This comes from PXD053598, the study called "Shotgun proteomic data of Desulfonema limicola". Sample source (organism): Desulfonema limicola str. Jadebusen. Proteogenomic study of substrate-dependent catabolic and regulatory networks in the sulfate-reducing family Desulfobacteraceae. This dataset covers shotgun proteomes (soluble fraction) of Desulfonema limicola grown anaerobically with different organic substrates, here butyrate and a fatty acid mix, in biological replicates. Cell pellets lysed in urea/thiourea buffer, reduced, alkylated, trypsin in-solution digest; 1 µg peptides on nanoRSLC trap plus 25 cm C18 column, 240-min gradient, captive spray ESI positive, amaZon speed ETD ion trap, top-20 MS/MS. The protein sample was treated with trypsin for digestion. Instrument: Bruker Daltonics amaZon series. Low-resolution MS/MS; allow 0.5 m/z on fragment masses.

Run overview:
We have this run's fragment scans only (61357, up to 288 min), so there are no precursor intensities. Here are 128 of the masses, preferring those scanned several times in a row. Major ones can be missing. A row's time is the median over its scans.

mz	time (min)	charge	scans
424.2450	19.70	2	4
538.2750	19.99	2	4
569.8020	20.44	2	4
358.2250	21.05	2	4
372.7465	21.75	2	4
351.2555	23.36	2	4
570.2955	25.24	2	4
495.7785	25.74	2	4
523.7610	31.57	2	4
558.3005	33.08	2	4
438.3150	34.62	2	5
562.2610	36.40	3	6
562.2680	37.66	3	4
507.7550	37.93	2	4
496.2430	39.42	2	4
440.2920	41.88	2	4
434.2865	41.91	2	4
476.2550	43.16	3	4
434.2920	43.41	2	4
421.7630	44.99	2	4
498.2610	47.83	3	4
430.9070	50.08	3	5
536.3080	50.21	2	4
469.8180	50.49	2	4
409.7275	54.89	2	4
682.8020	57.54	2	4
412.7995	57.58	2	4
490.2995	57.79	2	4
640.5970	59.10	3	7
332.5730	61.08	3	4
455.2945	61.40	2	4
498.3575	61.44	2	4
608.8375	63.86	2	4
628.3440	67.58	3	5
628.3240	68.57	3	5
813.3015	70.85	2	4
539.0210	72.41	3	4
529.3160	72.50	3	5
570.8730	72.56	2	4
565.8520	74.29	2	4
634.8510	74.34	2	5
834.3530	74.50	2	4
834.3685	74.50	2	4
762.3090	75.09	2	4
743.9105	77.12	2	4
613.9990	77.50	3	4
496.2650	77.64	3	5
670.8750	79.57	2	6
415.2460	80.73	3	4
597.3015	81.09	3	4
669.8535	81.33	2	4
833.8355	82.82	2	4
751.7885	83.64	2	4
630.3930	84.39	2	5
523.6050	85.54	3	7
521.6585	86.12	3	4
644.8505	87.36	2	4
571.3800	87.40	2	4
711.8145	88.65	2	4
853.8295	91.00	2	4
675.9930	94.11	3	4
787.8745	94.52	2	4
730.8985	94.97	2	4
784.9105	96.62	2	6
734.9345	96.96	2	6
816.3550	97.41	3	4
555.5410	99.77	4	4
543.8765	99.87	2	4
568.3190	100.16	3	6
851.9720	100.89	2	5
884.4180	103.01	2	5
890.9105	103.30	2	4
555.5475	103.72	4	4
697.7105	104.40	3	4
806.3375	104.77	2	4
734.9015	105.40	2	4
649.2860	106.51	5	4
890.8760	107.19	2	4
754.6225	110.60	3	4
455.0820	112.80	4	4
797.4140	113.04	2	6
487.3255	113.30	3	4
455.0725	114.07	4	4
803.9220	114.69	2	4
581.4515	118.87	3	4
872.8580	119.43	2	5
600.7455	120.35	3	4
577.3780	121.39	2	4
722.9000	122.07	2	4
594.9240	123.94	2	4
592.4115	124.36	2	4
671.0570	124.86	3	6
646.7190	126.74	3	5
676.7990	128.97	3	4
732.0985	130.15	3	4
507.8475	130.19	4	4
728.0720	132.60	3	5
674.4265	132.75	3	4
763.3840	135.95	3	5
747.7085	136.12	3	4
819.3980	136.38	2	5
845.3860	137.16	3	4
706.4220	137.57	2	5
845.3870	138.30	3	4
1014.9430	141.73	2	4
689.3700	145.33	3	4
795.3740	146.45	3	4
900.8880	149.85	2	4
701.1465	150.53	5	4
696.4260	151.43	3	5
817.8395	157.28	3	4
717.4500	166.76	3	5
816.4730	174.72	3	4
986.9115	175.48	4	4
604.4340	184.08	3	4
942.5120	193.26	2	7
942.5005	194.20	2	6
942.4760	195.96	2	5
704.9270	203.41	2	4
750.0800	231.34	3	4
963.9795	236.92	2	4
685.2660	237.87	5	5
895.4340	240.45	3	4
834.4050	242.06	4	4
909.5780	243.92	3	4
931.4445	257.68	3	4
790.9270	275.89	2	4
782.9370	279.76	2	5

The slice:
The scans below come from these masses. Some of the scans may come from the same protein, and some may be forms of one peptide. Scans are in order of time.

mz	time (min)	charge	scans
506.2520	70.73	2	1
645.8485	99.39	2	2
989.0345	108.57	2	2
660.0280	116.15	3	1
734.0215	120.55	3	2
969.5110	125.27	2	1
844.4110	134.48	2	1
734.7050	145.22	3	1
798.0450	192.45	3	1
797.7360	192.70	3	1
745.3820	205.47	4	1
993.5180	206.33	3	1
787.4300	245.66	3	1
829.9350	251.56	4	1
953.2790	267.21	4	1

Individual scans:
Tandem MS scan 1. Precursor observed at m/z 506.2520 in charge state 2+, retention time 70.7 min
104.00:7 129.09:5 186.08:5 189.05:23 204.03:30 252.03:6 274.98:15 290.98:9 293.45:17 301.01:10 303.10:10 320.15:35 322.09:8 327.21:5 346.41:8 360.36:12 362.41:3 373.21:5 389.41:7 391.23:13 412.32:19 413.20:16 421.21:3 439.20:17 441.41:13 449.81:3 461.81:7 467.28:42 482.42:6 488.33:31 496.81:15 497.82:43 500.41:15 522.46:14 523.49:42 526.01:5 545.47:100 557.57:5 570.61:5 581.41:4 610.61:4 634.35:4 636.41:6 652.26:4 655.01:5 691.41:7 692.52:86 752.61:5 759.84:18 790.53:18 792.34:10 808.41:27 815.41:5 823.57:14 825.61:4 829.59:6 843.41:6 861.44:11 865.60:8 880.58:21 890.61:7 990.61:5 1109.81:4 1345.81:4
Best match: MGMFGGAGVGK
Reliability: very high, 99%
Competing matches: none close
Source protein: ATP synthase subunit beta (atpD, A0A975B4D3)
Fragment annotation:
- 545.47: y(7)
- 692.52: y(8)
- 467.28: b(4)
- 320.15: b(3)
- 488.33: y(6)
- 204.03: y(2)
- 808.41: b(9)
- 189.05: b(2)
- 880.58: y(10)
- 412.32: y(9) 2+
- 790.53: b(9)-H2O
- 439.20: a(4)
- 823.57: y(9)
- 360.36: y(4)
- 303.10: y(3)
- 865.60: b(10)
- 691.41: b(8)-H2O
- 186.08: y(2)-H2O
- 129.09: y(1)-H2O
- 652.26: b(7)
- 634.35: b(7)-H2O
- 581.41: b(6)

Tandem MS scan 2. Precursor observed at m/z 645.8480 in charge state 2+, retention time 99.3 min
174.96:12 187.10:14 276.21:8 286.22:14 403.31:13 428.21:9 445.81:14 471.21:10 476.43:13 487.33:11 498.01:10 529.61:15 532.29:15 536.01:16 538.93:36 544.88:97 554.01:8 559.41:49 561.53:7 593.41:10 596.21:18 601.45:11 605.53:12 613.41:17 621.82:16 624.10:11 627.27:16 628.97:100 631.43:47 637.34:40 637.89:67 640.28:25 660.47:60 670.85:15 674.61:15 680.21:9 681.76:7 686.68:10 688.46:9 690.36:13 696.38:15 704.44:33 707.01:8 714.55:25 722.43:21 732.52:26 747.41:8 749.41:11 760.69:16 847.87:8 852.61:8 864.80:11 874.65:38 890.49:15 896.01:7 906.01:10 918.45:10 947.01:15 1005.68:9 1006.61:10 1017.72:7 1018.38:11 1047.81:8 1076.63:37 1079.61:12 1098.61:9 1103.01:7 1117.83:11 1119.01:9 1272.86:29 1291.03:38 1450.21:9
Best match: TIAMDVTDGLVR
Reliability: very high, 99%
Competing matches: none close
Source protein: ATP synthase subunit beta (atpD, A0A975B4D3)
Fragment annotation:
- 660.47: y(6)
- 559.41: y(5)
- 631.43: b(6)
- 874.65: y(8)
- 1076.63: y(10)
- 538.93: y(10) 2+
- 732.52: b(7)
- 613.41: b(6)-H2O
- 532.29: b(5)
- 286.22: b(3)
- 1005.68: y(9)
- 1098.61: b(11)-H2O
- 1017.72: b(10)

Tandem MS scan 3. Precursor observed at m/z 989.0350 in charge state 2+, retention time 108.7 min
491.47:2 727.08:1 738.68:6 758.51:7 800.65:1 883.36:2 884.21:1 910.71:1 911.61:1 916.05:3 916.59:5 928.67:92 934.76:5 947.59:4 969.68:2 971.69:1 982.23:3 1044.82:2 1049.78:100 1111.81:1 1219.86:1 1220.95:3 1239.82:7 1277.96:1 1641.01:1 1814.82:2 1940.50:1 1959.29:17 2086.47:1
Best match: VLNVVGRPVDGLGPISQEK
Reliability: high, 90%
Competing matches: none close
Source protein: ATP synthase subunit beta (atpD, A0A975B4D3)
Fragment annotation:
- 1049.78: b(10)
- 928.67: y(9)
- 758.51: y(7)
- 1239.82: y(12)
- 738.68: b(7)
- 934.76: b(9)
- 916.05: b(18) 2+
- 491.47: y(4)
- 1219.86: b(12)
- 911.61: y(9)-NH3

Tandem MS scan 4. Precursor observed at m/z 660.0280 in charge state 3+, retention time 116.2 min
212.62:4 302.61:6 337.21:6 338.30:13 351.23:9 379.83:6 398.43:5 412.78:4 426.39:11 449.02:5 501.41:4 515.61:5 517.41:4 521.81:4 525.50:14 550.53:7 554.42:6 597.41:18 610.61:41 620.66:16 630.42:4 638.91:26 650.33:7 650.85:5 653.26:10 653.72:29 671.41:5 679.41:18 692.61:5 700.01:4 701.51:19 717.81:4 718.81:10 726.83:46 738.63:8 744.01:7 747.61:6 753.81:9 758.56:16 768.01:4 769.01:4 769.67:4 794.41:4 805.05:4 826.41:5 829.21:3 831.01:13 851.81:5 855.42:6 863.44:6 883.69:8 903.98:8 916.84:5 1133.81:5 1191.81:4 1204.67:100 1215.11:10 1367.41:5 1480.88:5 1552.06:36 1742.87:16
Best match: VLNVVGRPVDGLGPISQEK at M+1
Reliability: low, 40%
Competing matches: VLN(deam)VVGRPVDGLGPISQEK (very low, 30%)
The 1 Da shift has two readings: isotope or deamidation.
Source protein: ATP synthase subunit beta (atpD, A0A975B4D3), if the peptide is right
Fragment annotation (best match):
- 726.83: y(14) 2+
- 610.61: b(12) 2+
- 1552.06: y(15)
- 638.91: b(13) 2+
- 701.51: y(6)
- 758.56: y(7)
- 620.66: y(12) 2+
- 525.50: b(5)
- 426.39: b(4)
- 351.23: y(6) 2+
- 738.63: b(7)
- 744.01: b(15) 2+
- 379.83: y(7) 2+
- 851.81: b(17) 2+
- 398.43: a(4)

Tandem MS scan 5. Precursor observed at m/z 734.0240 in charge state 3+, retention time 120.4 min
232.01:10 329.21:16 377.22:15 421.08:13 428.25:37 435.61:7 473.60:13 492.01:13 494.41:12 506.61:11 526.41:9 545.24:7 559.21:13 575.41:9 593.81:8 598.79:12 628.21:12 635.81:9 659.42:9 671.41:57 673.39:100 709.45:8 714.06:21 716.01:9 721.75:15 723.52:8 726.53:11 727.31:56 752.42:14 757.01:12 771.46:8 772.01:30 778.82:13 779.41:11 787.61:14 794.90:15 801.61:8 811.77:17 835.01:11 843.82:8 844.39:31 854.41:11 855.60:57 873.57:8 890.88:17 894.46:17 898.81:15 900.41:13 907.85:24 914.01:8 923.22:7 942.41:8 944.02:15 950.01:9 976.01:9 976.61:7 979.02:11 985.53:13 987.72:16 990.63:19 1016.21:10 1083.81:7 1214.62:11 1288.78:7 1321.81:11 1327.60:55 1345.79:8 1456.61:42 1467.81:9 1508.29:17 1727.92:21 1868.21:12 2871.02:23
Best match: GMPVKDTGSPIMMPVGEAGLGR
Reliability: very high, 99%
Competing matches: none close
Source protein: ATP synthase subunit beta (atpD, A0A975B4D3)
Fragment annotation:
- 673.39: b(13) 2+
- 855.60: y(9)
- 671.41: y(20) 3+
- 1327.60: y(13)
- 428.25: y(9) 2+ or b(9)-H2O 2+
- 844.39: y(17) 2+
- 1727.92: b(17)
- 721.75: b(14) 2+
- 559.21: y(11) 2+
- 473.60: y(5)
- 598.79: b(12)-H2O 2+
- 628.21: b(6)
- 1214.62: b(12)
- 232.01: y(2)
- 659.42: y(7)
- 976.01: b(20)-H2O 2+
- 709.45: y(21)-H2O 3+ or y(21)-NH3 3+
- 873.57: b(9)
- 771.46: b(15) 2+
- 1345.79: b(13)
- 1083.81: b(11)

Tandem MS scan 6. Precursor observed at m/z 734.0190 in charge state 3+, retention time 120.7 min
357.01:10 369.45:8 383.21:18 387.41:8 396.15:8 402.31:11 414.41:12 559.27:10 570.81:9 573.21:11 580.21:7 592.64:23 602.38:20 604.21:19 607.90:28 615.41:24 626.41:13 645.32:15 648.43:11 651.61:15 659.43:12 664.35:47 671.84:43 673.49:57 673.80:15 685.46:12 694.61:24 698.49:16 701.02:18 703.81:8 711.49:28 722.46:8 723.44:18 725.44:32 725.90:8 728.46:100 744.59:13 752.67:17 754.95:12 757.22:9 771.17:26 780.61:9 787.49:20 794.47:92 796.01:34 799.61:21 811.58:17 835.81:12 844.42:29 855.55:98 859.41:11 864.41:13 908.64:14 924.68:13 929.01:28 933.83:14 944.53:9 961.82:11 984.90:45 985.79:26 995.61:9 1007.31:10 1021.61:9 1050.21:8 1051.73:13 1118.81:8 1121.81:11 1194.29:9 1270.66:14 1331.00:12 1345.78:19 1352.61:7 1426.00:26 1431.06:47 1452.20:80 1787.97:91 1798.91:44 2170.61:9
Same precursor as scan 5 and at about the same time. Recurring here: that scan's b(13), b(13) 2+, y(7), y(9), y(11) 2+, y(17) 2+ and y(20) 3+.
Best match: GMPVKDTGSPIMMPVGEAGLGR
Reliability: very high, 99%
Competing matches: none close
Source protein: ATP synthase subunit beta (atpD, A0A975B4D3)
Fragment annotation:
- 728.46: p-H2O 3+
- 855.55: y(9)
- 673.49: b(13) 2+
- 664.35: y(13) 2+
- 984.90: b(20) 2+
- 1798.91: b(18)
- 671.84: y(20) 3+
- 844.42: y(17) 2+
- 607.90: b(12) 2+
- 711.49: b(7)-H2O
- 602.38: y(6)
- 1345.78: b(13)
- 908.64: y(18) 2+
- 864.41: b(17) 2+
- 659.43: y(7)
- 402.31: y(4)
- 559.27: y(11) 2+

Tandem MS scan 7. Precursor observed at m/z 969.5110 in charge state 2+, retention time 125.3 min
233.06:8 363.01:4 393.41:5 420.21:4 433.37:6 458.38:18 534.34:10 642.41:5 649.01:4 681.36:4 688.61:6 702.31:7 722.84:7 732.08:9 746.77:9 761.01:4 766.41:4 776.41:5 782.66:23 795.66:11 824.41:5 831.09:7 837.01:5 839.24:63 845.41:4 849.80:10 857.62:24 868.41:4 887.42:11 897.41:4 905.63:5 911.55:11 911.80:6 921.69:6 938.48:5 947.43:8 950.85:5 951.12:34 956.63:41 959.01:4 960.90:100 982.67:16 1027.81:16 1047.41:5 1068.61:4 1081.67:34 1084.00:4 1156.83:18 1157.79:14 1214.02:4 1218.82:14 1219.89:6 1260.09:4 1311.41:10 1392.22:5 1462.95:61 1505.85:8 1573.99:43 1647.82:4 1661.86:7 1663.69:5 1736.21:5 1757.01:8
Best match: FLSQPFHVAETFTGTAGK
Reliability: very high, 99%
Competing matches: none close
Source protein: ATP synthase subunit beta (atpD, A0A975B4D3)
Fragment annotation:
- 960.90: p-H2O 2+
- 1462.95: y(14)
- 1573.99: y(15)-NH3
- 956.63: b(8)
- 1081.67: y(11)
- 857.62: b(7)
- 782.66: y(8)
- 1156.83: b(10)
- 458.38: b(4)-H2O
- 982.67: y(10)
- 1027.81: b(9)
- 1218.82: y(12)
- 1157.79: b(10) isotope
- 911.55: y(9)
- 534.34: y(6)
- 732.08: y(14) 2+
- 1505.85: b(13)
- 1219.89: y(12) isotope
- 433.37: y(5)
- 938.48: b(8)-H2O
- 681.36: y(7)

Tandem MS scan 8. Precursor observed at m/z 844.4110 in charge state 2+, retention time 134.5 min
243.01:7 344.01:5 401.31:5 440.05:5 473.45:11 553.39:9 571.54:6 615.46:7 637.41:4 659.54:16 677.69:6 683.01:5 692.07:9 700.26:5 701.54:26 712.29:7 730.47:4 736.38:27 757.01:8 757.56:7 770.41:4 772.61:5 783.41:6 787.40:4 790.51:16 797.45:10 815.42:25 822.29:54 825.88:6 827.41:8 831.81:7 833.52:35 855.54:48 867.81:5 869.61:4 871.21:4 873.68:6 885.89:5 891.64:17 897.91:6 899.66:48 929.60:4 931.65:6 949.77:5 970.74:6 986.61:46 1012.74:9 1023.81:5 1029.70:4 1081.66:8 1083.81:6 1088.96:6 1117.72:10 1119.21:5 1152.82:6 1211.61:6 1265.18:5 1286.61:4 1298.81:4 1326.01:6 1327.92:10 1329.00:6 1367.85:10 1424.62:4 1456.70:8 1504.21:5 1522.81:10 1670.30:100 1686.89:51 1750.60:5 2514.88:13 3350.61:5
Compared with scan 6, this peptide measures about 512.23 Da lighter. The peaks in common include scan 6's y(7) and y(9). Moved by the same mass: that scan's b(13) to 833.52 (b(8) here), b(18) to 1286.61 (b(13) here).
Best match: DTGSPIMMPVGEAGLGR
Reliability: very high, 99%
Competing matches: none close
Source protein: ATP synthase subunit beta (atpD, A0A975B4D3)
Fragment annotation:
- 855.54: y(9)
- 986.61: y(10)
- 833.52: b(8)
- 736.38: y(15) 2+
- 815.42: b(8)-H2O
- 659.54: y(7)
- 473.45: y(5)
- 1117.72: y(11)
- 1327.92: y(13)
- 553.39: b(6)-H2O
- 1456.70: b(15)
- 1329.00: y(13) isotope
- 571.54: b(6)
- 1029.70: b(10)
- 1286.61: b(13)

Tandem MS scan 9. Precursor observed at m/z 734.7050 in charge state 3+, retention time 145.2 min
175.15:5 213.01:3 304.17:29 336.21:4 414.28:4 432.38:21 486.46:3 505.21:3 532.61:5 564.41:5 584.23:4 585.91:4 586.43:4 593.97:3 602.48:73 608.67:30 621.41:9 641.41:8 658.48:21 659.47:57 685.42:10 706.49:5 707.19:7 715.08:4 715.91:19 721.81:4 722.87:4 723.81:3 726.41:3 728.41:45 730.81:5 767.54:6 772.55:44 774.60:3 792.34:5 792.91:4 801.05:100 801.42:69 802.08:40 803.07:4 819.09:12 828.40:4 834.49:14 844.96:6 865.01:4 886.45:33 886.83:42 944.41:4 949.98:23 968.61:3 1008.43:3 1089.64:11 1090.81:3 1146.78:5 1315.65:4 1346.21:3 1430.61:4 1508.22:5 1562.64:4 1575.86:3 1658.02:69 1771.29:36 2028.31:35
Best match: MPSAVGYQPTLAVDLGGLQER
Reliability: very high, 99%
Competing matches: none close
Source protein: ATP synthase subunit beta (atpD, A0A975B4D3)
Fragment annotation:
- 801.05: b(16) 2+
- 602.48: y(5)
- 1658.02: b(17)
- 659.47: y(6)
- 772.55: y(7)
- 2028.31: b(20)
- 886.45: b(18) 2+
- 608.67: b(12) 2+
- 304.17: y(2)
- 949.98: b(19) 2+
- 432.38: y(3)
- 658.48: b(13) 2+
- 715.91: b(14) 2+
- 834.49: b(8)
- 641.41: y(6)-H2O
- 707.19: b(14)-H2O 2+
- 564.41: b(11)-H2O 2+
- 175.15: y(1)
- 706.49: b(7)
- 414.28: y(3)-H2O
- 944.41: y(18) 2+
- 585.91: y(11) 2+
- 486.46: b(5)
- 968.61: y(9)-H2O

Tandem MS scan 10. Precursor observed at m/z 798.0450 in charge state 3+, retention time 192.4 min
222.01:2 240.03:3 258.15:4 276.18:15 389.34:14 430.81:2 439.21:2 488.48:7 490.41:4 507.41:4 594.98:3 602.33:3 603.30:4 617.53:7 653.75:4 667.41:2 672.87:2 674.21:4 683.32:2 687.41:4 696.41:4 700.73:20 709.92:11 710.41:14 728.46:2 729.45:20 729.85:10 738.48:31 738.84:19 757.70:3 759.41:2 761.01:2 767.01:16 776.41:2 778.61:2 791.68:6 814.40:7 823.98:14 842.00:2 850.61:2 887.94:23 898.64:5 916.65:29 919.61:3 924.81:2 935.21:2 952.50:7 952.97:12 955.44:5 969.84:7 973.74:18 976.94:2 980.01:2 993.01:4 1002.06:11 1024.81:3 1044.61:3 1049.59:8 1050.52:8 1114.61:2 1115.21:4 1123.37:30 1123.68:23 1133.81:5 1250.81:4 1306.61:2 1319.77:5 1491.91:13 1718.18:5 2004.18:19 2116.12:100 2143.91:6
Best match: HDSIPEQAFYMVGGIEEVLEK at M+1
Reliability: high, 90%
Competing matches: none close
Source protein: ATP synthase subunit beta (atpD, A0A975B4D3)
Fragment annotation:
- 2116.12: b(19)
- 738.48: b(13) 2+
- 1123.37: b(20) 2+
- 916.65: y(8)
- 887.94: b(16) 2+
- 729.45: y(6)-NH3 or b(13)-H2O 2+
- 973.74: y(9)
- 767.01: b(14) 2+
- 276.18: y(2)
- 389.34: y(3)
- 1002.06: b(18) 2+
- 709.92: b(12) 2+
- 1049.59: b(19)-H2O 2+
- 952.50: b(17) 2+
- 488.48: y(4)
- 617.53: y(5)
- 814.40: b(15)-H2O 2+
- 898.64: y(8)-H2O
- 1319.77: b(11)
- 993.01: b(18)-H2O 2+
- 602.33: y(11) 2+
- 594.98: b(10) 2+
- 757.70: y(13) 2+
- 850.61: a(8)

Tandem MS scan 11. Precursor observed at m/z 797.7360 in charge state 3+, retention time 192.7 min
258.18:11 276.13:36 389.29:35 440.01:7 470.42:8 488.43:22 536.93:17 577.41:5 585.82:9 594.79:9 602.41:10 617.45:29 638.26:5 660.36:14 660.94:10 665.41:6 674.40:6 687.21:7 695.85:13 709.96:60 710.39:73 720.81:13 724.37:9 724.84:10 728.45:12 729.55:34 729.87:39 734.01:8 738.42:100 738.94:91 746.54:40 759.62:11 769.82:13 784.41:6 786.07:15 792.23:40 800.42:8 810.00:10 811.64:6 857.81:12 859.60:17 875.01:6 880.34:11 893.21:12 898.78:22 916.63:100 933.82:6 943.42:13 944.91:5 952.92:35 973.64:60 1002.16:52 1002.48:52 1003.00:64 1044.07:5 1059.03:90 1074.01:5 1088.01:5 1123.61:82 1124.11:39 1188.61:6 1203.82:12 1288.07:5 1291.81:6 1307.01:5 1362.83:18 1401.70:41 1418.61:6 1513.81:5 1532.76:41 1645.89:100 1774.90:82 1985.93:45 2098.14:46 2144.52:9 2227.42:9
Best match: HDSIPEQAFYMVGGIEEVLEK
Reliability: very high, 99%
Competing matches: none close
Source protein: ATP synthase subunit beta (atpD, A0A975B4D3)
Fragment annotation:
- 916.63: y(8)
- 1645.89: b(15)
- 738.42: b(13) 2+
- 1774.90: b(16)
- 709.96: b(12) 2+
- 973.64: y(9)
- 1002.16: b(18) 2+
- 1532.76: b(14)
- 746.54: y(6)
- 276.13: y(2)
- 389.29: y(3)
- 952.92: b(17) 2+
- 729.55: b(13)-H2O 2+ or y(6)-NH3
- 617.45: y(5)
- 488.43: y(4)
- 536.93: y(10) 2+
- 859.60: y(7)
- 660.36: b(11) 2+
- 943.42: b(17)-H2O 2+
- 1203.82: y(11)
- 728.45: y(6)-H2O
- 258.18: y(2)-H2O
- 602.41: y(11) 2+
- 594.79: b(10) 2+
- 585.82: b(10)-H2O 2+
- 470.42: y(4)-H2O
- 440.01: b(8) 2+
- 1418.61: b(12)
- 1188.61: b(10)
- 1513.81: y(13)

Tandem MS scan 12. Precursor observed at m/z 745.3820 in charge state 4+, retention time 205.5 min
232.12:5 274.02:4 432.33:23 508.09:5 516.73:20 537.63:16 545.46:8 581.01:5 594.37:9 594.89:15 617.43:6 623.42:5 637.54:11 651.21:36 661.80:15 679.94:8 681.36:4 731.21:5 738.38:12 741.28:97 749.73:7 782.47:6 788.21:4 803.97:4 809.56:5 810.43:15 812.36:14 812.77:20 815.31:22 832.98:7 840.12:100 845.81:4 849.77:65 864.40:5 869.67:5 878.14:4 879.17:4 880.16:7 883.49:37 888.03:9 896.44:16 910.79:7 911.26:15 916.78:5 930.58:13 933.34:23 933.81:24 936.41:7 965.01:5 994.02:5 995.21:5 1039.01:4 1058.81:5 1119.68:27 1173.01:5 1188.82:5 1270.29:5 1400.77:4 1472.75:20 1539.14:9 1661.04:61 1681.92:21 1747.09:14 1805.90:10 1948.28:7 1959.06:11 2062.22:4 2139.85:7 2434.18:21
Best match: YKELQDIIAILGMEELSEDDKLTVGR
Reliability: very high, 99%
Competing matches: none close
Source protein: ATP synthase subunit beta (atpD, A0A975B4D3)
Fragment annotation:
- 840.12: y(15) 2+
- 741.28: p-H2O 4+
- 849.77: b(22) 3+
- 883.49: b(23) 3+
- 651.21: b(11) 2+
- 1119.68: y(10)
- 933.34: y(25)-H2O 3+
- 432.33: y(4)
- 2434.18: b(21)
- 516.73: y(9) 2+
- 1472.75: y(13)-H2O
- 896.44: y(16) 2+
- 537.63: b(9) 2+
- 1747.09: b(15)
- 812.36: b(21) 3+
- 930.58: b(16) 2+
- 1959.06: y(18)-NH3
- 594.37: b(10) 2+
- 545.46: y(5)
- 809.56: b(14) 2+
- 916.78: b(24) 3+
- 965.01: b(17)-H2O 2+
- 232.12: y(2)
- 1039.01: b(18) 2+
- 681.36: y(12) 2+

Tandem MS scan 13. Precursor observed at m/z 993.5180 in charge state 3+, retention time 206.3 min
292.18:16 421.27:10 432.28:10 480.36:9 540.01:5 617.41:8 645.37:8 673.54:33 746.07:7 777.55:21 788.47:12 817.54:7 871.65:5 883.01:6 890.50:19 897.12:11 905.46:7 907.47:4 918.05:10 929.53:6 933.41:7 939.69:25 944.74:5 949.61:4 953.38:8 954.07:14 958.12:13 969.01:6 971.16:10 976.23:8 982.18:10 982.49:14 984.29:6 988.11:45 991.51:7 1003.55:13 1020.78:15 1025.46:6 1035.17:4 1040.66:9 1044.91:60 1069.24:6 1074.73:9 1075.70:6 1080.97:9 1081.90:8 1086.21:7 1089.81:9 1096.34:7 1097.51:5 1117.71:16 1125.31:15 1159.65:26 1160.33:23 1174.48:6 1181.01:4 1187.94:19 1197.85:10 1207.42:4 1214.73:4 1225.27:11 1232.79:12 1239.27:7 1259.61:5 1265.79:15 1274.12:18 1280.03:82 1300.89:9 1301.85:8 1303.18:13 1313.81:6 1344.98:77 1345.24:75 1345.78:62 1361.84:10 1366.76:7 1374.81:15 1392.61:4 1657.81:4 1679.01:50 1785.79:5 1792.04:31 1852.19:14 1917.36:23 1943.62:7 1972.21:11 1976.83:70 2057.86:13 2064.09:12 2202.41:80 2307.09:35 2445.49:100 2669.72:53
Best match: YKELQDIIAILGMEELSEDDKLTVGR
Reliability: very high, 99%
Competing matches: none close
Source protein: ATP synthase subunit beta (atpD, A0A975B4D3)
Fragment annotation:
- 2445.49: y(22)
- 1280.03: y(23) 2+
- 2202.41: y(20)
- 1044.91: y(19) 2+
- 1679.01: y(15)
- 673.54: y(6)
- 1792.04: y(16)
- 777.55: b(6)
- 1187.94: b(10)
- 890.50: b(7)
- 1274.12: b(22) 2+
- 292.18: b(2)
- 1003.55: b(8)
- 788.47: y(7)
- 1232.79: y(11)
- 432.28: y(4)
- 421.27: b(3)
- 1361.84: y(12)
- 1300.89: b(11)
- 1074.73: b(9)
- 1301.85: b(11) isotope
- 953.38: y(17) 2+
- 645.37: b(5)-NH3
- 1096.34: b(19) 2+
- 746.07: y(13) 2+
- 1075.70: b(9) isotope

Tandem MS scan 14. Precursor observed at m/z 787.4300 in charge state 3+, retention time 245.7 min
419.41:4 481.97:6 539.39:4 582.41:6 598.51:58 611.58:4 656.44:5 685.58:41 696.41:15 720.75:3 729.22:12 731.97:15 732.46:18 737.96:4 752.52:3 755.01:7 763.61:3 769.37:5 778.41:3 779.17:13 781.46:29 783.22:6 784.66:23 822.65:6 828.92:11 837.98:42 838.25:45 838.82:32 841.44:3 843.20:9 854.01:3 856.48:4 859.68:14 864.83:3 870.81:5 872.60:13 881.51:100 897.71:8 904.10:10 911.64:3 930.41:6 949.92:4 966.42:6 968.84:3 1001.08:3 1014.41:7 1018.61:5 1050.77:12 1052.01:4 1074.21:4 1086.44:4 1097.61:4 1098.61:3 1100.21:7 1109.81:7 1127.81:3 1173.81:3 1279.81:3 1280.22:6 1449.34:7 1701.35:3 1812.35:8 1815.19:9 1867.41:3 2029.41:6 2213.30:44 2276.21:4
Best match: EAPFLANIAMDFAAIVSPAAVLK at M+1
Reliability: high, 90%
Competing matches: none close
Source protein: Extracellular solute-binding protein, family 5 (dnl_63360, A0A975BEH6)
Fragment annotation:
- 881.51: b(17) 2+
- 598.51: y(6)
- 838.25: b(16) 2+
- 2213.30: b(22)
- 685.58: y(7)
- 781.46: p-H2O 3+
- 784.66: y(8)
- 696.41: b(13) 2+
- 731.97: b(14) 2+
- 872.60: b(17)-H2O 2+
- 1050.77: b(21) 2+
- 828.92: b(16)-H2O 2+
- 897.71: y(9)
- 856.48: b(8)
- 1001.08: b(20) 2+
- 968.84: y(10)
- 1173.81: b(11)
- 752.52: y(15) 2+

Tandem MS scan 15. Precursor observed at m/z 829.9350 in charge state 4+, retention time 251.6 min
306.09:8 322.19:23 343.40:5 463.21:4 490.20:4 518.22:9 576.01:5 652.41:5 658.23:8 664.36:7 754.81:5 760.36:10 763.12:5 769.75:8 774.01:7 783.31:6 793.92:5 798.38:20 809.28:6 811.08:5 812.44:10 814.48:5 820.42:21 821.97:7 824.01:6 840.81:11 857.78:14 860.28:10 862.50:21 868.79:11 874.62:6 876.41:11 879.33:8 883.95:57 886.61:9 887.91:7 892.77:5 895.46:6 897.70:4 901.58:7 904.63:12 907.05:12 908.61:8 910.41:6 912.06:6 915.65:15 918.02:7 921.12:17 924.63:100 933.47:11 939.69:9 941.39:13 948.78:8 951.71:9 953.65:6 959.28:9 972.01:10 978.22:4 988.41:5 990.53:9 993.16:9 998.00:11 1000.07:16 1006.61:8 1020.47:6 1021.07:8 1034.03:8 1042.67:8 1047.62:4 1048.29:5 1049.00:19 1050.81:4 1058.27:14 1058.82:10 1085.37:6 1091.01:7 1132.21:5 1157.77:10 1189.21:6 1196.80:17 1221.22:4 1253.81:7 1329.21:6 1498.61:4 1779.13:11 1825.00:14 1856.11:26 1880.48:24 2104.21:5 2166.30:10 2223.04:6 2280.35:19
Best match: VALSALTAAEYFRDEEGQDVLIFIDNIFR at M+1
Reliability: high, 95%
Competing matches: none close
Source protein: ATP synthase subunit beta (atpD, A0A975B4D3)
Fragment annotation:
- 924.63: y(7)
- 883.95: b(16) 2+
- 322.19: y(2)
- 798.38: b(9)
- 921.12: y(23) 3+
- 1196.80: b(22) 2+
- 904.63: y(15) 2+
- 760.36: y(6)-NH3
- 1034.03: b(19) 2+
- 664.36: y(5)
- 1020.47: y(8)-NH3
- 895.46: y(15)-H2O 2+
- 754.81: b(14) 2+
- 576.01: y(9) 2+

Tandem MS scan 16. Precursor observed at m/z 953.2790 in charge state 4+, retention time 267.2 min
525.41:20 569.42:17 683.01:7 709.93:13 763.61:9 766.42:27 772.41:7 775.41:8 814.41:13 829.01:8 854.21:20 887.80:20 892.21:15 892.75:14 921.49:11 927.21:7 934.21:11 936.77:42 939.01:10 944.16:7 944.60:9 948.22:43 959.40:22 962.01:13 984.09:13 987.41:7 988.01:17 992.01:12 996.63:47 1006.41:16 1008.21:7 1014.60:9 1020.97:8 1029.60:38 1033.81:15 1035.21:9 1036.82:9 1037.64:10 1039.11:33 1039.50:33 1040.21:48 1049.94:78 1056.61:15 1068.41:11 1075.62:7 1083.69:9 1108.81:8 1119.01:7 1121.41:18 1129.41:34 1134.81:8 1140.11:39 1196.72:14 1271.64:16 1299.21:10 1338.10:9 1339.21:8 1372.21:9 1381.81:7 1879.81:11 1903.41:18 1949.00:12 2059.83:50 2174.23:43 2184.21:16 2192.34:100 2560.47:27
Best match: LPTILTALLISNPAISDEADNLVVEVAQHLGDNVVR
Reliability: high, 90%
Competing matches: none close
Source protein: ATP synthase subunit beta (atpD, A0A975B4D3)
Fragment annotation:
- 2192.34: y(20)
- 1049.94: b(10)
- 996.63: y(28) 3+
- 936.77: b(9)
- 1140.11: y(21) 2+
- 1129.41: y(32) 3+
- 1039.50: y(19) 2+
- 2560.47: y(24)
- 1196.72: y(22) 2+
- 921.49: y(26) 3+
- 1037.64: y(9)
- 1338.10: y(25) 2+
- 1108.81: y(10)
- 772.41: y(7)
- 1119.01: b(11)-H2O

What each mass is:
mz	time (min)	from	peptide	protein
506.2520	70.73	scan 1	MGMFGGAGVGK	atpD
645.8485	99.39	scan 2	TIAMDVTDGLVR	atpD
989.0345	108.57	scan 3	VLNVVGRPVDGLGPISQEK	atpD
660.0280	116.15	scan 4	VLNVVGRPVDGLGPISQEK at M+1 (only a guess)	atpD, if the peptide is right
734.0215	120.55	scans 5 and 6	GMPVKDTGSPIMMPVGEAGLGR	atpD
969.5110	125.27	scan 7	FLSQPFHVAETFTGTAGK	atpD
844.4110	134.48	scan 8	DTGSPIMMPVGEAGLGR	atpD
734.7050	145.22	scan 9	MPSAVGYQPTLAVDLGGLQER	atpD
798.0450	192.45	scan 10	HDSIPEQAFYMVGGIEEVLEK at M+1	atpD
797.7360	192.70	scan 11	HDSIPEQAFYMVGGIEEVLEK	atpD
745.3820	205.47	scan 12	YKELQDIIAILGMEELSEDDKLTVGR	atpD
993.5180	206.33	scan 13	YKELQDIIAILGMEELSEDDKLTVGR	atpD
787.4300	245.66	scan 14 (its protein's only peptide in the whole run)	EAPFLANIAMDFAAIVSPAAVLK at M+1	Extracellular solute-binding protein, family 5 (A0A975BEH6) (rests on one peptide)
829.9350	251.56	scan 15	VALSALTAAEYFRDEEGQDVLIFIDNIFR at M+1	atpD
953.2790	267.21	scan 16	LPTILTALLISNPAISDEADNLVVEVAQHLGDNVVR	atpD

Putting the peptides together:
- Scans 1, 2, 3, 5, 6, 7, 8, 9, 10, 11, 12, 13, 15 and 16: 11 peptides of ATP synthase subunit beta (atpD, A0A975B4D3). These scans cover residues 25-113, 153-163, 227-255, 270-290, 376-401, 408-425 and 444-464 of its 472 residues. Scan 4 may belong here too.